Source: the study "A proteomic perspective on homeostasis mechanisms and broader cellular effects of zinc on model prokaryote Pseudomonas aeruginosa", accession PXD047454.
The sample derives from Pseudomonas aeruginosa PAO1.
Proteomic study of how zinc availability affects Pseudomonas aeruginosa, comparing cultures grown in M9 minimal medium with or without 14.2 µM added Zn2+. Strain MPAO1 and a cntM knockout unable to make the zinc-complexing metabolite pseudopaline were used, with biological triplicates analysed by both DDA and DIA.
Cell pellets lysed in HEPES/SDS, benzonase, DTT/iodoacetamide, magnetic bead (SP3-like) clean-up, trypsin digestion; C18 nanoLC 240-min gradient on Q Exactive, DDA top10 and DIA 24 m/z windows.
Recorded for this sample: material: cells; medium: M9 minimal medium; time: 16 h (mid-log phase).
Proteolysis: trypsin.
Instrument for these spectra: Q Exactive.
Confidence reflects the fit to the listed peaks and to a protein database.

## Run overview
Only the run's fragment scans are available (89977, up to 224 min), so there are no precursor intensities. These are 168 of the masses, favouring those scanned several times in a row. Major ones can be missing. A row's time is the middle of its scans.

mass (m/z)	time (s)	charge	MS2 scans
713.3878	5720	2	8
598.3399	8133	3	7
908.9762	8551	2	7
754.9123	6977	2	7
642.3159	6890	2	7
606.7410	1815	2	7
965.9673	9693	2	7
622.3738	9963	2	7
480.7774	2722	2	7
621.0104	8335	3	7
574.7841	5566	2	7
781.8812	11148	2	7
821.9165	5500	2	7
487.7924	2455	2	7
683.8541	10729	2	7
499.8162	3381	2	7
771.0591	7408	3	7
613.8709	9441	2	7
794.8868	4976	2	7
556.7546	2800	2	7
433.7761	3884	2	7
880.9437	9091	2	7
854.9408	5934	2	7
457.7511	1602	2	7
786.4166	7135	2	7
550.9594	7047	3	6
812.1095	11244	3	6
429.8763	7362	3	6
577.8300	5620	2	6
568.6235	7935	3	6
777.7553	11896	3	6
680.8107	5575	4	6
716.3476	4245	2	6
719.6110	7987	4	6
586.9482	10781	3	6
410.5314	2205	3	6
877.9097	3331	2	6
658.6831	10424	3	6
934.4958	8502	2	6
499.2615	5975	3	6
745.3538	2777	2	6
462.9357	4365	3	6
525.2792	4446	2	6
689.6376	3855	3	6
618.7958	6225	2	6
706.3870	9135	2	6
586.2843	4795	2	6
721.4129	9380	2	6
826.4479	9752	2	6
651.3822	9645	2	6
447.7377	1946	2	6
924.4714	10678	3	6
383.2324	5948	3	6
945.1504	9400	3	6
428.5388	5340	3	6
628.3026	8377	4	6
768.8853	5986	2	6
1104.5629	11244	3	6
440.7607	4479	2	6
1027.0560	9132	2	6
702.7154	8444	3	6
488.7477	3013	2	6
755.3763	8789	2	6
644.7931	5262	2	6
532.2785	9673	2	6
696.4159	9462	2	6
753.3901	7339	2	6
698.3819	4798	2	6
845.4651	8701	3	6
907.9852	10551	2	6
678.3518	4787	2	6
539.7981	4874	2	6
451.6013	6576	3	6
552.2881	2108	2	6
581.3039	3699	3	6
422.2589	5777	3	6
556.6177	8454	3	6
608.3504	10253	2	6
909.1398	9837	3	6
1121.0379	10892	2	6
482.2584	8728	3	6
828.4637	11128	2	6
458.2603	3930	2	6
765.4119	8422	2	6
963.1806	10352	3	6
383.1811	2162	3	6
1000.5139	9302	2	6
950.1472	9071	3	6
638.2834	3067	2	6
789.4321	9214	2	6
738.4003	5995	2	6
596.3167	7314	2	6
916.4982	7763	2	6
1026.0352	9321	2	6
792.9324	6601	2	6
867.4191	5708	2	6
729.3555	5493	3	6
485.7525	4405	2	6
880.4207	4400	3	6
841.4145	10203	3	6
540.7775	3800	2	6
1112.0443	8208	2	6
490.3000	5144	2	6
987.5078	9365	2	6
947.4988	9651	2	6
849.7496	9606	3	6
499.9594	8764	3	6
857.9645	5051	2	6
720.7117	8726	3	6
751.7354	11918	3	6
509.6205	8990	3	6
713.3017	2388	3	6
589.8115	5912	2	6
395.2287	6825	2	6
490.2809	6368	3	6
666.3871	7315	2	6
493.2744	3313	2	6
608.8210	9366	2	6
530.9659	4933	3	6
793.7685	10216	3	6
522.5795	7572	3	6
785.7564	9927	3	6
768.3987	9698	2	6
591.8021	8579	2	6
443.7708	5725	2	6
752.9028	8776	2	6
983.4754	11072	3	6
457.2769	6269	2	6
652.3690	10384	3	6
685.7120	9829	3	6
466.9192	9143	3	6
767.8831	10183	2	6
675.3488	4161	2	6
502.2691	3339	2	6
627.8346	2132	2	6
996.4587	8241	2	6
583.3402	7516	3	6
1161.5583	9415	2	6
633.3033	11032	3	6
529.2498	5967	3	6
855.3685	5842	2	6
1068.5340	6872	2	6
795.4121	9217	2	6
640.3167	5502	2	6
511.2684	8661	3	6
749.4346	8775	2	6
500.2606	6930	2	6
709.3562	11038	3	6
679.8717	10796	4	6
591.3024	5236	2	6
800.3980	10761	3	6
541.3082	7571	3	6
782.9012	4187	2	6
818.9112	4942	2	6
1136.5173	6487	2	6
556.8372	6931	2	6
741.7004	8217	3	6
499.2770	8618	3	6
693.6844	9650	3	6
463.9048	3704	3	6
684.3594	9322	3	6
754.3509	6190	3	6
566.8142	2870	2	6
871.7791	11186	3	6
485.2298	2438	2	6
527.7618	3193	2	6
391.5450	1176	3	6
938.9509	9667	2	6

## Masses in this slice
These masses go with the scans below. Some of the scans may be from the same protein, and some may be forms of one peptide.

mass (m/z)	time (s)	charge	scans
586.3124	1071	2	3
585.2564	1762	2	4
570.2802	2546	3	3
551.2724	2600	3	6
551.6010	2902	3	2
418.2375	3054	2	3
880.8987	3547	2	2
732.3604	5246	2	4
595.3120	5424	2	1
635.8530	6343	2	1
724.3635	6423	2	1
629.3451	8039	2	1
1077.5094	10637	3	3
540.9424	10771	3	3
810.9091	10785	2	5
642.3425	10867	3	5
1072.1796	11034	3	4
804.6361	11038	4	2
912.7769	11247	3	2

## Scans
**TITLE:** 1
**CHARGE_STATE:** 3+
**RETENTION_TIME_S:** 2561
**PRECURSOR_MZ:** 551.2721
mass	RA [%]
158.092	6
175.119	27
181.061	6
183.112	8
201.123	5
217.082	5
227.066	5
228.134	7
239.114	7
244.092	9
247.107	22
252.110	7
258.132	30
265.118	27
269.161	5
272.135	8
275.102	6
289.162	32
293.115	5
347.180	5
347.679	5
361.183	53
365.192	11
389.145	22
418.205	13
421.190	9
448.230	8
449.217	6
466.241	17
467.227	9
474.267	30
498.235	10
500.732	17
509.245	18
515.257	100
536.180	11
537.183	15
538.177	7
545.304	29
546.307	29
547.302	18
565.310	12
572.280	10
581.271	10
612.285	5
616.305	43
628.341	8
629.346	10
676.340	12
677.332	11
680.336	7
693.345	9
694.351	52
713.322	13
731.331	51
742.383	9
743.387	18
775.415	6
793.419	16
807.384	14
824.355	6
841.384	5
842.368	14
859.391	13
Hits: {"INHTVEVQDTPENR": "high"}
Source protein: Large ribosomal subunit protein uL30 (rpmD, Q9HWF3)
Peak labels: 158.09 is y1-NH3+ | 175.12 is y1+ | 183.11 is internal TV-H2O | 201.12 is internal TV | 217.08 is internal DT | 228.13 is b2+ | 239.11 is internal HT | 244.09 is internal QD | 252.11 is internal NH | 258.13 is y4++ | 272.14 is y2-NH3+ | 289.16 is y2+ | 347.18 is b3-H2O+ | 347.68 is b6++ | 365.19 is b3+ | 418.21 is y3+ | 421.19 is y7-H2O++ | 448.23 is b4-H2O+ | 449.22 is b4-NH3+ | 466.24 is b4+ | 467.23 is internal HTVE | 498.24 is y4-NH3+ | 515.26 is y4+ | 547.30 is b5-H2O+ | 565.31 is b5+ | 616.31 is y5+ | 676.34 is b6-H2O+ | 694.35 is b6+ | 713.32 is y6-H2O+ | 731.33 is y6+ | 775.42 is b7-H2O+ | 793.42 is b7+ | 841.38 is y7-H2O+ | 842.37 is y7-NH3+ | 859.39 is y7+

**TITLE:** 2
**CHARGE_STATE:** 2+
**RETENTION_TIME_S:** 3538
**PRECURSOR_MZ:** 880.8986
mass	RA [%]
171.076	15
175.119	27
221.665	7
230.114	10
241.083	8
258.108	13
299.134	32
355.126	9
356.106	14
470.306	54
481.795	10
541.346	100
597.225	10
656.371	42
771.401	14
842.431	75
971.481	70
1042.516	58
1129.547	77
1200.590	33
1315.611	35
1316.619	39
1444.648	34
Hits: {"STQEDASAEADDAPVVR": "high"}
Source protein: Type IV pilus assembly ATPase PilB (pilB, P22608)
Peak labels: 171.08 is b2-H2O+ | 175.12 is y1+ | 230.11 is internal TQ | 258.11 is internal QE | 299.13 is b3-H2O+ | 470.31 is y4+ | 541.35 is y5+ | 656.37 is y6+ | 771.40 is y7+ | 842.43 is y8+ | 971.48 is y9+ | 1042.52 is y10+ | 1129.55 is y11+ | 1200.59 is y12+ | 1315.61 is y13+ | 1316.62 is y13+ isotope | 1444.65 is y14+

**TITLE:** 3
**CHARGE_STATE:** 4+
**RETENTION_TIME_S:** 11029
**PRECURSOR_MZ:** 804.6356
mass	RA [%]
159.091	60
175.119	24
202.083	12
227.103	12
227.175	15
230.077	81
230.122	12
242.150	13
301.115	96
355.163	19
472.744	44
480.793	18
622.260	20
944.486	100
Hits: {"NDALGDPFINESHVQAFGWATPEQLAQMK picked at isotope +1": "low", "NDALGDPFIN[+0.9840]ESHVQAFGWATPEQLAQMK": "very low"}
The 1 Da shift has two readings: isotope or deamidation.
Source protein: Phosphoribosylaminoimidazole-succinocarboxamide synthase (purC, Q9I4W0), if the peptide is right
Peak labels (first sequence): 159.09 is W immonium | 202.08 is a2+ | 227.10 is internal PE | 230.08 is b2+ | 242.15 is internal QL | 301.12 is b3+ | 355.16 is internal PEQ | 472.74 is y8++ | 944.49 is y8+

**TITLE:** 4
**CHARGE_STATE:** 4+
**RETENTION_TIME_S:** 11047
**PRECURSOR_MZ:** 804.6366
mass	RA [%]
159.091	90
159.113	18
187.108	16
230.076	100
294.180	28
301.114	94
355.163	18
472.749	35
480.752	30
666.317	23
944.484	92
Hits: {"NDALGDPFINESHVQAFGWATPEQLAQMK picked at isotope +1": "low"}
Source protein: Phosphoribosylaminoimidazole-succinocarboxamide synthase (purC, Q9I4W0), if the peptide is right
Peak labels: 159.09 is W immonium | 230.08 is b2+ | 301.11 is b3+ | 355.16 is internal PEQ | 472.75 is y8++ | 944.48 is y8+

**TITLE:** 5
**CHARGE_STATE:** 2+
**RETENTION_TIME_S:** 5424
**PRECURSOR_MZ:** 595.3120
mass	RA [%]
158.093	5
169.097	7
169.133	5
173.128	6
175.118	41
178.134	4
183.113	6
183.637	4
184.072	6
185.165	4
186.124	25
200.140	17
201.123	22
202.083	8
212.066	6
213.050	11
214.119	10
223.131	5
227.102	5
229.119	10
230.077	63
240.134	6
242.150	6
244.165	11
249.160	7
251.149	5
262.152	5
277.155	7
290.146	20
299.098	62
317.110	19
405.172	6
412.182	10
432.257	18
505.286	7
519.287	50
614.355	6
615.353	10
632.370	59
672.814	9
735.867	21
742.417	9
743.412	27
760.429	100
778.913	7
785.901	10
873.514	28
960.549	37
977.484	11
Hits: {"NDSIQLSGLSR": "high"}
Source protein: Type IV pilus assembly ATPase PilB (pilB, P22608)
Peak labels: 158.09 is y1-NH3+ | 173.13 is internal SI-CO | 175.12 is y1+ | 183.11 is internal SI-H2O | 201.12 is internal SI | 202.08 is a2+ | 212.07 is b2-H2O+ | 213.05 is b2-NH3+ | 230.08 is b2+ | 242.15 is internal IQ | 262.15 is y2+ | 299.10 is b3-H2O+ | 317.11 is b3+ | 412.18 is b4-H2O+ | 432.26 is y4+ | 519.29 is y5+ | 614.36 is y6-H2O+ | 615.35 is y6-NH3+ | 632.37 is y6+ | 742.42 is y7-H2O+ | 743.41 is y7-NH3+ | 760.43 is y7+ | 873.51 is y8+ | 960.55 is y9+

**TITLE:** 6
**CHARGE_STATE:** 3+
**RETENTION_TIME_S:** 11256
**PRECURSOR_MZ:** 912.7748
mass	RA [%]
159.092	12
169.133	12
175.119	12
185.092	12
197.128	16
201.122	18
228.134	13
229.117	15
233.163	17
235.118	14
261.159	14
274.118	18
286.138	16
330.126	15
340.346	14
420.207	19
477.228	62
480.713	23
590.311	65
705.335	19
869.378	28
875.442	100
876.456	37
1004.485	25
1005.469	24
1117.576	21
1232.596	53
Hits: {"LFESATDGLAGLDDVDLEGLDIGSADK": "fairly high"}
Source protein: Type IV pilus assembly ATPase PilB (pilB, P22608)
Peak labels: 201.12 is internal LD-CO | 229.12 is internal LD | 233.16 is a2+ | 261.16 is b2+ | 286.14 is internal DGL | 330.13 is internal DDV | 420.21 is y4+ | 477.23 is b4+ | 590.31 is y6+ | 705.34 is y7+ | 875.44 is y9+ | 1004.49 is y10+ | 1005.47 is b10+ | 1117.58 is y11+ | 1232.60 is y12+

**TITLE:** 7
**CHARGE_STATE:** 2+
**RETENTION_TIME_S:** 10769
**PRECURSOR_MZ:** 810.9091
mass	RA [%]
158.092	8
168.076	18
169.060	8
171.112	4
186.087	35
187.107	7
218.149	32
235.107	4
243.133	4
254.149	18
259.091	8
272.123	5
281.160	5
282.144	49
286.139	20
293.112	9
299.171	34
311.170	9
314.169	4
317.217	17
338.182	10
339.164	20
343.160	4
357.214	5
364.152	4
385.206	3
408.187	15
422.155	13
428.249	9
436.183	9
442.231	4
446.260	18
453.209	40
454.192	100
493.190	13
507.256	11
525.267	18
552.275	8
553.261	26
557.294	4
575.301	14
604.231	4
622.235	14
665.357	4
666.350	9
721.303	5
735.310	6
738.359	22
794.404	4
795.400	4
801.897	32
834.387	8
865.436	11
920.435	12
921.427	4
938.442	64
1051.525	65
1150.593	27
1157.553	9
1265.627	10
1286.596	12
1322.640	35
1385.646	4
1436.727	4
Hits: {"QGLGDVIEAYEEVAK": "high"}
Source protein: Phosphoribosylaminoimidazole-succinocarboxamide synthase (purC, Q9I4W0)
Peak labels: 158.09 is a2+ | 168.08 is b2-H2O+ | 169.06 is b2-NH3+ | 171.11 is internal GL | 186.09 is b2+ | 218.15 is y2+ | 235.11 is internal AY | 243.13 is internal IE | 259.09 is internal EE | 272.12 is internal GDV | 281.16 is b3-H2O+ | 282.14 is b3-NH3+ | 286.14 is internal LGD | 293.11 is internal YE | 299.17 is b3+ | 314.17 is internal IEA | 317.22 is y3+ | 338.18 is b4-H2O+ | 339.16 is b4-NH3+ | 343.16 is internal GLGD | 364.15 is internal EAY | 385.21 is internal LGDV | 422.16 is internal YEE | 428.25 is y4-H2O+ | 446.26 is y4+ | 453.21 is b5-H2O+ | 454.19 is b5-NH3+ | 493.19 is internal EAYE | 552.28 is b6-H2O+ | 553.26 is b6-NH3+ | 557.29 is y5-H2O+ | 575.30 is y5+ | 665.36 is b7-H2O+ | 666.35 is b7-NH3+ | 738.36 is y6+ | 794.40 is b8-H2O+ | 801.90 is p-H2O++ | 865.44 is b9-H2O+ | 920.44 is y8-H2O+ | 938.44 is y8+ | 1051.53 is y9+ | 1150.59 is y10+ | 1157.55 is b11-H2O+ | 1265.63 is y11+ | 1286.60 is b12-H2O+ | 1322.64 is y12+ | 1385.65 is b13-H2O+

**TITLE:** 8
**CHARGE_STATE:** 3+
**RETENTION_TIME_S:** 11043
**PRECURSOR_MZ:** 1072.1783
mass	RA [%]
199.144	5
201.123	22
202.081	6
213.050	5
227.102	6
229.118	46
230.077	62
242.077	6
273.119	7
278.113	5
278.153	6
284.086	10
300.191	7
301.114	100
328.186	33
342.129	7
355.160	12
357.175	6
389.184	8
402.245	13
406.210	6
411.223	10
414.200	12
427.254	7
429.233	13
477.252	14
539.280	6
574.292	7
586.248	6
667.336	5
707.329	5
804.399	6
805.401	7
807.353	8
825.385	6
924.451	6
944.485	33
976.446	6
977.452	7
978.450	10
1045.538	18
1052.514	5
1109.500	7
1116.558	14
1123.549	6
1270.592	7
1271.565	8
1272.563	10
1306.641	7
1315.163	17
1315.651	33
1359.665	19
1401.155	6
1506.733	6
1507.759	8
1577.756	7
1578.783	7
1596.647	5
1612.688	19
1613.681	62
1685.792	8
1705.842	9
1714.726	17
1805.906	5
Hits: {"NDALGDPFINESHVQAFGWATPEQLAQMK": "high"}
Source protein: Phosphoribosylaminoimidazole-succinocarboxamide synthase (purC, Q9I4W0)
Peak labels: 202.08 is a2+ | 213.05 is b2-NH3+ | 227.10 is internal PE | 230.08 is b2+ | 273.12 is a3+ | 278.15 is y2+ | 284.09 is b3-NH3+ | 301.11 is b3+ | 355.16 is internal PEQ | 357.18 is internal INE | 389.18 is y3-NH3+ | 406.21 is y3+ | 414.20 is b4+ | 477.25 is y4+ | 539.28 is internal PEQLA | 586.25 is b6+ | 667.34 is internal PEQLAQ | 944.49 is y8+ | 1045.54 is y9+ | 1116.56 is y10+ | 1306.64 is y23-NH3++ | 1315.16 is y23++ | 1359.67 is y12+ | 1401.16 is y25++ | 1506.73 is y13+ | 1577.76 is y14+ | 1705.84 is y15+

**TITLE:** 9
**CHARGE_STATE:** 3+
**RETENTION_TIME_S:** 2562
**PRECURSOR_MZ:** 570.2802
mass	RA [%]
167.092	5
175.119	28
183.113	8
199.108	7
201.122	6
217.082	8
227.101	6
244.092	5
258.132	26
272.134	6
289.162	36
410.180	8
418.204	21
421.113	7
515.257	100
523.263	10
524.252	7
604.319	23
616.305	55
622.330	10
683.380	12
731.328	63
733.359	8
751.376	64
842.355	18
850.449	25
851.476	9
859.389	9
Hits: {"[+57.0215]-INHTVEVQDTPENR": "low", "INH[+57.0215]TVEVQDTPENR": "very low"}
Same sequence; the site is what is uncertain.
Source protein: Large ribosomal subunit protein uL30 (rpmD, Q9HWF3), if the peptide is right
Peak labels (first sequence): 175.12 is y1+ | 183.11 is internal TV-H2O | 199.11 is internal TP | 201.12 is internal TV | 217.08 is internal DT | 227.10 is internal PE | 244.09 is internal QD | 258.13 is y4++ | 272.13 is y2-NH3+ | 289.16 is y2+ | 418.20 is y3+ | 515.26 is y4+ | 523.26 is b4+ | 604.32 is b5-H2O+ | 616.31 is y5+ | 622.33 is b5+ | 731.33 is y6+ | 733.36 is b6-H2O+ | 751.38 is b6+ | 850.45 is b7+ | 859.39 is y7+

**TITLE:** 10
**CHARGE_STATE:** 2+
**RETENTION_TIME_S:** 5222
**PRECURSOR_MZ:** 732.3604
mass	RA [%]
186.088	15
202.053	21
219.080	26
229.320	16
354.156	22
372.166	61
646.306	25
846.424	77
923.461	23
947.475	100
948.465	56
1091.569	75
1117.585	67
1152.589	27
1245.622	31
Hits: {"AM[+15.9949]QGITSLEEVNR": "fairly high"}
Source protein: Type IV pilus assembly ATPase PilB (pilB, P22608)
Peak labels: 186.09 is internal QG | 219.08 is b2+ | 646.31 is y5+ | 846.42 is y7+ | 947.48 is y8+ | 1117.59 is y10+ | 1245.62 is y11+

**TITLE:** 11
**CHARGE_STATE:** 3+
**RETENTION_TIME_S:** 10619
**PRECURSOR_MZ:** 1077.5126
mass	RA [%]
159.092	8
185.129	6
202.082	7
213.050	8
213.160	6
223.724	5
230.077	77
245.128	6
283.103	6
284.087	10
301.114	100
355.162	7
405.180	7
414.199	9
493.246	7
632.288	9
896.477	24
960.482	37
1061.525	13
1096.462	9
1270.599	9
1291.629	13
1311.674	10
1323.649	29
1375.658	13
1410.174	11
Against scan 8, the neutral mass is about 16.00 Da heavier. The peaks in common include scan 8's b2+, b3+ and b4+. Moved by the same mass: that scan's y4+ to 493.25, y8+ to 960.48, y9+ to 1061.53, y12+ to 1375.66.
Hits: {"NDALGDPFINESHVQAFGWATPEQLAQM[+15.9949]K": "fairly high"}
Source protein: Phosphoribosylaminoimidazole-succinocarboxamide synthase (purC, Q9I4W0)
Peak labels: 159.09 is W immonium | 185.13 is internal AL | 202.08 is a2+ | 213.05 is b2-NH3+ | 230.08 is b2+ | 245.13 is internal PF | 283.10 is b3-H2O+ | 284.09 is b3-NH3+ | 301.11 is b3+ | 355.16 is internal PEQ | 405.18 is y3-NH3+ | 414.20 is b4+ | 493.25 is y4+ | 960.48 is y8+ | 1061.53 is y9+ | 1311.67 is y12-CH4SO+ | 1375.66 is y12+

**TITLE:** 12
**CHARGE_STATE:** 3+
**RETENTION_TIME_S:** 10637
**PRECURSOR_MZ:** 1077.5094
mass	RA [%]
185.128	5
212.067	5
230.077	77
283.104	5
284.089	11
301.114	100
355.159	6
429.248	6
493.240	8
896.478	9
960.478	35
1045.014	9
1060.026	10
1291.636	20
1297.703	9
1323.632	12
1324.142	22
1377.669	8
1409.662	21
The same precursor as scan 11 and at about the same time. Recurring here: that scan's b2+, b3+, y4+ and y8+.
Hits: {"NDALGDPFINESHVQAFGWATPEQLAQM[+15.9949]K": "low"}
Source protein: Phosphoribosylaminoimidazole-succinocarboxamide synthase (purC, Q9I4W0), if the peptide is right
Peak labels: 185.13 is internal AL | 212.07 is b2-H2O+ | 230.08 is b2+ | 283.10 is b3-H2O+ | 284.09 is b3-NH3+ | 301.11 is b3+ | 355.16 is internal PEQ | 429.25 is y4-CH4SO+ | 493.24 is y4+ | 896.48 is y8-CH4SO+ | 960.48 is y8+

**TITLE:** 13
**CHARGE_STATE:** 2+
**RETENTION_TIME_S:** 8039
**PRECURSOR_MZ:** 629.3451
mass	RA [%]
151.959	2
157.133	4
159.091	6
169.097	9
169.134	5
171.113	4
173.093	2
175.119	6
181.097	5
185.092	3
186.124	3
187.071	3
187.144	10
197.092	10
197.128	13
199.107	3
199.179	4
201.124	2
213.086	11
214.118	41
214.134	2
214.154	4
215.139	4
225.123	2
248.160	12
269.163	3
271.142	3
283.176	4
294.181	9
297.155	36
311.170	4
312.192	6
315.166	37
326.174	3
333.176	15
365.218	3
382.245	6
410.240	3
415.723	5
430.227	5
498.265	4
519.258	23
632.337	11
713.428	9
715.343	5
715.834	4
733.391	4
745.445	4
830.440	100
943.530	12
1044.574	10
Hits: {"VNTLPTLWGEK": "high"}
Source protein: Type IV pilus assembly ATPase PilB (pilB, P22608)
Peak labels: 159.09 is W immonium | 171.11 is internal PT-CO | 181.10 is internal PT-H2O | 186.12 is a2+ | 187.07 is internal GE | 187.14 is internal TL-CO | 197.09 is b2-NH3+ | 197.13 is internal TL-H2O | 199.11 is internal PT | 214.12 is b2+ | 215.14 is internal TL | 294.18 is internal TLP-H2O | 297.16 is b3-H2O+ | 312.19 is internal TLP | 315.17 is b3+ | 333.18 is y3+ | 410.24 is b4-H2O+ | 415.72 is y7++ | 519.26 is y4+ | 632.34 is y5+ | 733.39 is y6+ | 830.44 is y7+ | 943.53 is y8+ | 1044.57 is y9+

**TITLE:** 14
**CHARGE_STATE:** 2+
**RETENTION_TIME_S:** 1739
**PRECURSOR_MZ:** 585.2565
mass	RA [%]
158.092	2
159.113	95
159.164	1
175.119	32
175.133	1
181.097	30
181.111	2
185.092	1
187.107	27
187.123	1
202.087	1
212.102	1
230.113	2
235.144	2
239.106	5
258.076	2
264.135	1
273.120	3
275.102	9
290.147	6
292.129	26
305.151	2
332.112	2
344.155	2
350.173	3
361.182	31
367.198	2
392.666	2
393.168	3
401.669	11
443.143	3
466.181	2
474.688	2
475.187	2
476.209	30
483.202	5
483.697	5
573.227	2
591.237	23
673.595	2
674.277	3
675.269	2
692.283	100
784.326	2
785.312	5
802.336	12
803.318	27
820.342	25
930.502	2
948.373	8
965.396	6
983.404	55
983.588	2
Hits: {"SVYQTDDADR": "high"}
Source protein: Phosphoribosylaminoimidazole-succinocarboxamide synthase (purC, Q9I4W0)
Peak labels: 158.09 is y1-NH3+ | 159.11 is a2+ | 175.12 is y1+ | 187.11 is b2+ | 212.10 is internal QT-H2O | 230.11 is internal QT | 264.14 is internal YQ-CO | 273.12 is y2-NH3+ | 290.15 is y2+ | 292.13 is internal YQ | 344.16 is y3-NH3+ | 350.17 is b3+ | 361.18 is y3+ | 401.67 is y7-H2O++ | 476.21 is y4+ | 483.20 is y8-H2O++ | 483.70 is y8-NH3++ | 573.23 is y5-H2O+ | 591.24 is y5+ | 674.28 is y6-H2O+ | 692.28 is y6+ | 802.34 is y7-H2O+ | 803.32 is y7-NH3+ | 820.34 is y7+ | 965.40 is y8-H2O+ | 983.40 is y8+

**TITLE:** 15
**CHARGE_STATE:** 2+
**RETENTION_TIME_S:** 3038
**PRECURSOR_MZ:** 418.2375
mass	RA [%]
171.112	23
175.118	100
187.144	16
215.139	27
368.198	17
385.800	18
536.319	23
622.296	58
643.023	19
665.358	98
Hits: {"AVEVVYR": "medium"}
Source protein: YebG family protein (PA3413, Q9HYJ2), if the peptide is right
Peak labels: 171.11 is b2+ | 175.12 is y1+ | 536.32 is y4+ | 665.36 is y5+

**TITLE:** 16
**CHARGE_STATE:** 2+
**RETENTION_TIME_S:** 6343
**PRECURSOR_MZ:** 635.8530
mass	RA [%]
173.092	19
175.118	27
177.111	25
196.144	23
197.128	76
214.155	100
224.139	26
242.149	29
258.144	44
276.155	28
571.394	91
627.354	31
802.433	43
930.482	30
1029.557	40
Hits: {"QLVQANLLDEK": "fairly high"}
Source protein: Type IV pilus assembly ATPase PilB (pilB, P22608)
Peak labels: 214.16 is a2+ | 224.14 is b2-H2O+ | 242.15 is b2+ | 258.14 is y2-H2O+ | 276.16 is y2+ | 802.43 is y7+ | 930.48 is y8+ | 1029.56 is y9+

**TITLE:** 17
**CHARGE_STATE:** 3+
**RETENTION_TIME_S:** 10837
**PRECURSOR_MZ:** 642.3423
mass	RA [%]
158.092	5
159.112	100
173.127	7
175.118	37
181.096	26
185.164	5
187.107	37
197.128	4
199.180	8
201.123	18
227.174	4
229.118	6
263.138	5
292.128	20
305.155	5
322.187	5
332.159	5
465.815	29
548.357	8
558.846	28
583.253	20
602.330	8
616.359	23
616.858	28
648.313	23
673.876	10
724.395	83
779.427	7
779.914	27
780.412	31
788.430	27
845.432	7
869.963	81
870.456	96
Hits: {"SVYQTDDADRLILLFR": "high"}
Source protein: Phosphoribosylaminoimidazole-succinocarboxamide synthase (purC, Q9I4W0)
Peak labels: 158.09 is y1-NH3+ | 159.11 is a2+ | 175.12 is y1+ | 187.11 is b2+ | 199.18 is internal LI-CO | 227.17 is internal LI | 263.14 is internal VY | 292.13 is internal YQ | 305.16 is y2-NH3+ | 322.19 is y2+ | 332.16 is b3-H2O+ | 465.82 is y7++ | 548.36 is y4+ | 558.85 is y9++ | 616.36 is y10++ | 616.86 is y10++ isotope | 673.88 is y11++ | 724.40 is y12++ | 779.43 is y13-H2O++ | 779.91 is y13-NH3++ | 780.41 is y13-NH3++ isotope | 788.43 is y13++ | 869.96 is y14++

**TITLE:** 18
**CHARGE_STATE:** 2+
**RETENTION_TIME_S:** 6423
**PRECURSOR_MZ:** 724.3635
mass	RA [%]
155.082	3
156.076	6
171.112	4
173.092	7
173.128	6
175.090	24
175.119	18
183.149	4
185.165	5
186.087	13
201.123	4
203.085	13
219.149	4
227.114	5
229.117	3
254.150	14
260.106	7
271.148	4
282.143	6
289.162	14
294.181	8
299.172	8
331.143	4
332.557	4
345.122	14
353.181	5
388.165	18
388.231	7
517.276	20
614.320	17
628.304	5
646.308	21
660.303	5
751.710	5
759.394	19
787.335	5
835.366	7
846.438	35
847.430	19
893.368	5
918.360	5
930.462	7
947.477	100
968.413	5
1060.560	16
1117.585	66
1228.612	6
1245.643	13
Compared with scan 10, the neutral mass is about 15.99 Da lighter. Recurring here: scan 10's y5+, y7+, y8+, y10+ and y11+. Shifted by that mass: that scan's b2+ to 203.09.
Hits: {"AMQGITSLEEVNR": "high"}
Source protein: Type IV pilus assembly ATPase PilB (pilB, P22608)
Peak labels: 171.11 is internal GI | 173.13 is internal SL-CO | 175.09 is a2+ | 175.12 is y1+ | 186.09 is internal QG | 201.12 is internal SL | 203.09 is b2+ | 229.12 is internal EV | 260.11 is internal MQ | 289.16 is y2+ | 299.17 is internal QGI | 331.14 is b3+ | 388.17 is b4+ | 388.23 is y3+ | 517.28 is y4+ | 614.32 is y11-H2O++ | 628.30 is y5-H2O+ | 646.31 is y5+ | 759.39 is y6+ | 846.44 is y7+ | 947.48 is y8+ | 1060.56 is y9+ | 1117.59 is y10+ | 1228.61 is y11-NH3+ | 1245.64 is y11+

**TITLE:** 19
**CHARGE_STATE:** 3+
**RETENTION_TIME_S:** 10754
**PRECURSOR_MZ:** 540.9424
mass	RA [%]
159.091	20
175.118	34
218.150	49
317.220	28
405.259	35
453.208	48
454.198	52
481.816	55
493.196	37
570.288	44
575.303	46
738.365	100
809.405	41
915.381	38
Same neutral mass as scan 7, in a different charge state and at about the same time. Shared peaks include that scan's y2+, y3+, y5+ and y6+.
Hits: {"QGLGDVIEAYEEVAK": "fairly high"}
Source protein: Phosphoribosylaminoimidazole-succinocarboxamide synthase (purC, Q9I4W0)
Peak labels: 218.15 is y2+ | 317.22 is y3+ | 453.21 is b5-H2O+ | 454.20 is b5-NH3+ | 493.20 is internal EAYE | 570.29 is b6+ | 575.30 is y5+ | 738.37 is y6+ | 809.41 is y7+

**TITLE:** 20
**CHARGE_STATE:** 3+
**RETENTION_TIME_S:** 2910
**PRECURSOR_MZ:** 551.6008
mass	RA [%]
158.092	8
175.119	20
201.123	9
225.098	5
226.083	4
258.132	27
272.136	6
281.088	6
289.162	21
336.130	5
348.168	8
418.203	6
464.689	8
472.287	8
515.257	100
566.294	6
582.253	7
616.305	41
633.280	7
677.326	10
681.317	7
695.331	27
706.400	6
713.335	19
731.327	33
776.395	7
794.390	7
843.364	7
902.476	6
Compared with scan 1, the neutral mass is about 0.99 Da heavier. The peaks in common include scan 1's y1+, y2+, y3+, y4+, y4++, y5+ and y6+. Moved by the same mass, divided by the ion's charge: that scan's b5+ to 566.29, b6+ to 695.33, b6++ to 348.17, b7+ to 794.39.
Hits: {"IN[+0.9840]HTVEVQDTPENR": "low"}
Source protein: Large ribosomal subunit protein uL30 (rpmD, Q9HWF3), if the peptide is right
Peak labels: 158.09 is y1-NH3+ | 175.12 is y1+ | 201.12 is a2+ | 258.13 is y4++ | 272.14 is y2-NH3+ | 289.16 is y2+ | 348.17 is b6++ | 418.20 is y3+ | 515.26 is y4+ | 566.29 is b5+ | 616.31 is y5+ | 677.33 is b6-H2O+ | 695.33 is b6+ | 731.33 is y6+ | 776.40 is b7-H2O+ | 794.39 is b7+

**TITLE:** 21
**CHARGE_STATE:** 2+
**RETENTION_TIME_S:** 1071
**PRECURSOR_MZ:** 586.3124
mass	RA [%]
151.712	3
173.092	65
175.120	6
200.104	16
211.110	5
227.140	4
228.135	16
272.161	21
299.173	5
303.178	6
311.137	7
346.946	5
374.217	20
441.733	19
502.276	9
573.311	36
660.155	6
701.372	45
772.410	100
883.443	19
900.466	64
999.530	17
Hits: {"TAVQAQAQAQR": "high"}
Source protein: Type IV pilus assembly ATPase PilB (pilB, P22608)
Peak labels: 173.09 is b2+ | 175.12 is y1+ | 200.10 is internal QA | 228.14 is internal VQ | 272.16 is b3+ | 299.17 is internal AVQ | 303.18 is y2+ | 374.22 is y3+ | 502.28 is y4+ | 573.31 is y5+ | 701.37 is y6+ | 772.41 is y7+ | 883.44 is y8-NH3+ | 900.47 is y8+ | 999.53 is y9+

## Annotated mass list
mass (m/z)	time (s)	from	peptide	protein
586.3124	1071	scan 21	TAVQAQAQAQR	pilB
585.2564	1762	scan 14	SVYQTDDADR	purC
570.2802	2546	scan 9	[+57.0215]-INHTVEVQDTPENR (only a guess)	rpmD, if the peptide is right
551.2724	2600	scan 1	INHTVEVQDTPENR	rpmD
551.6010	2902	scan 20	IN[+0.9840]HTVEVQDTPENR (uncertain)	rpmD, if the peptide is right
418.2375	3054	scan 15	AVEVVYR (uncertain)	YebG family protein (Q9HYJ2), if the peptide is right
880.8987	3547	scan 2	STQEDASAEADDAPVVR	pilB
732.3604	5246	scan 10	AM[+15.9949]QGITSLEEVNR	pilB
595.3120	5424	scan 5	NDSIQLSGLSR	pilB
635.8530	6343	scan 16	QLVQANLLDEK	pilB
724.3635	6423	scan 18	AMQGITSLEEVNR	pilB
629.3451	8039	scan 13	VNTLPTLWGEK	pilB
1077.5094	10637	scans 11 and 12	NDALGDPFINESHVQAFGWATPEQLAQM[+15.9949]K	purC
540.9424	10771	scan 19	QGLGDVIEAYEEVAK	purC
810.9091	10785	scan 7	QGLGDVIEAYEEVAK	purC
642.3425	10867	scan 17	SVYQTDDADRLILLFR	purC
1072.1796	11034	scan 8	NDALGDPFINESHVQAFGWATPEQLAQMK	purC
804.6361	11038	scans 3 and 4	NDALGDPFINESHVQAFGWATPEQLAQMK picked at isotope +1 (uncertain)	purC, if the peptide is right
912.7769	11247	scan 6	LFESATDGLAGLDDVDLEGLDIGSADK	pilB

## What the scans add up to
- Scans 2, 5, 6, 10, 13, 16, 18 and 21: 7 peptides of Type IV pilus assembly ATPase PilB (pilB, P22608). These scans cover residues 2-34, 143-186, 273-283 and 550-562 of its 566 residues.
- Scans 7, 8, 11, 14, 17 and 19: 4 peptides of Phosphoribosylaminoimidazole-succinocarboxamide synthase (purC, Q9I4W0). These scans cover residues 14-29, 124-152 and 216-230 of its 236 residues. Scans 3, 4 and 12 may belong here too.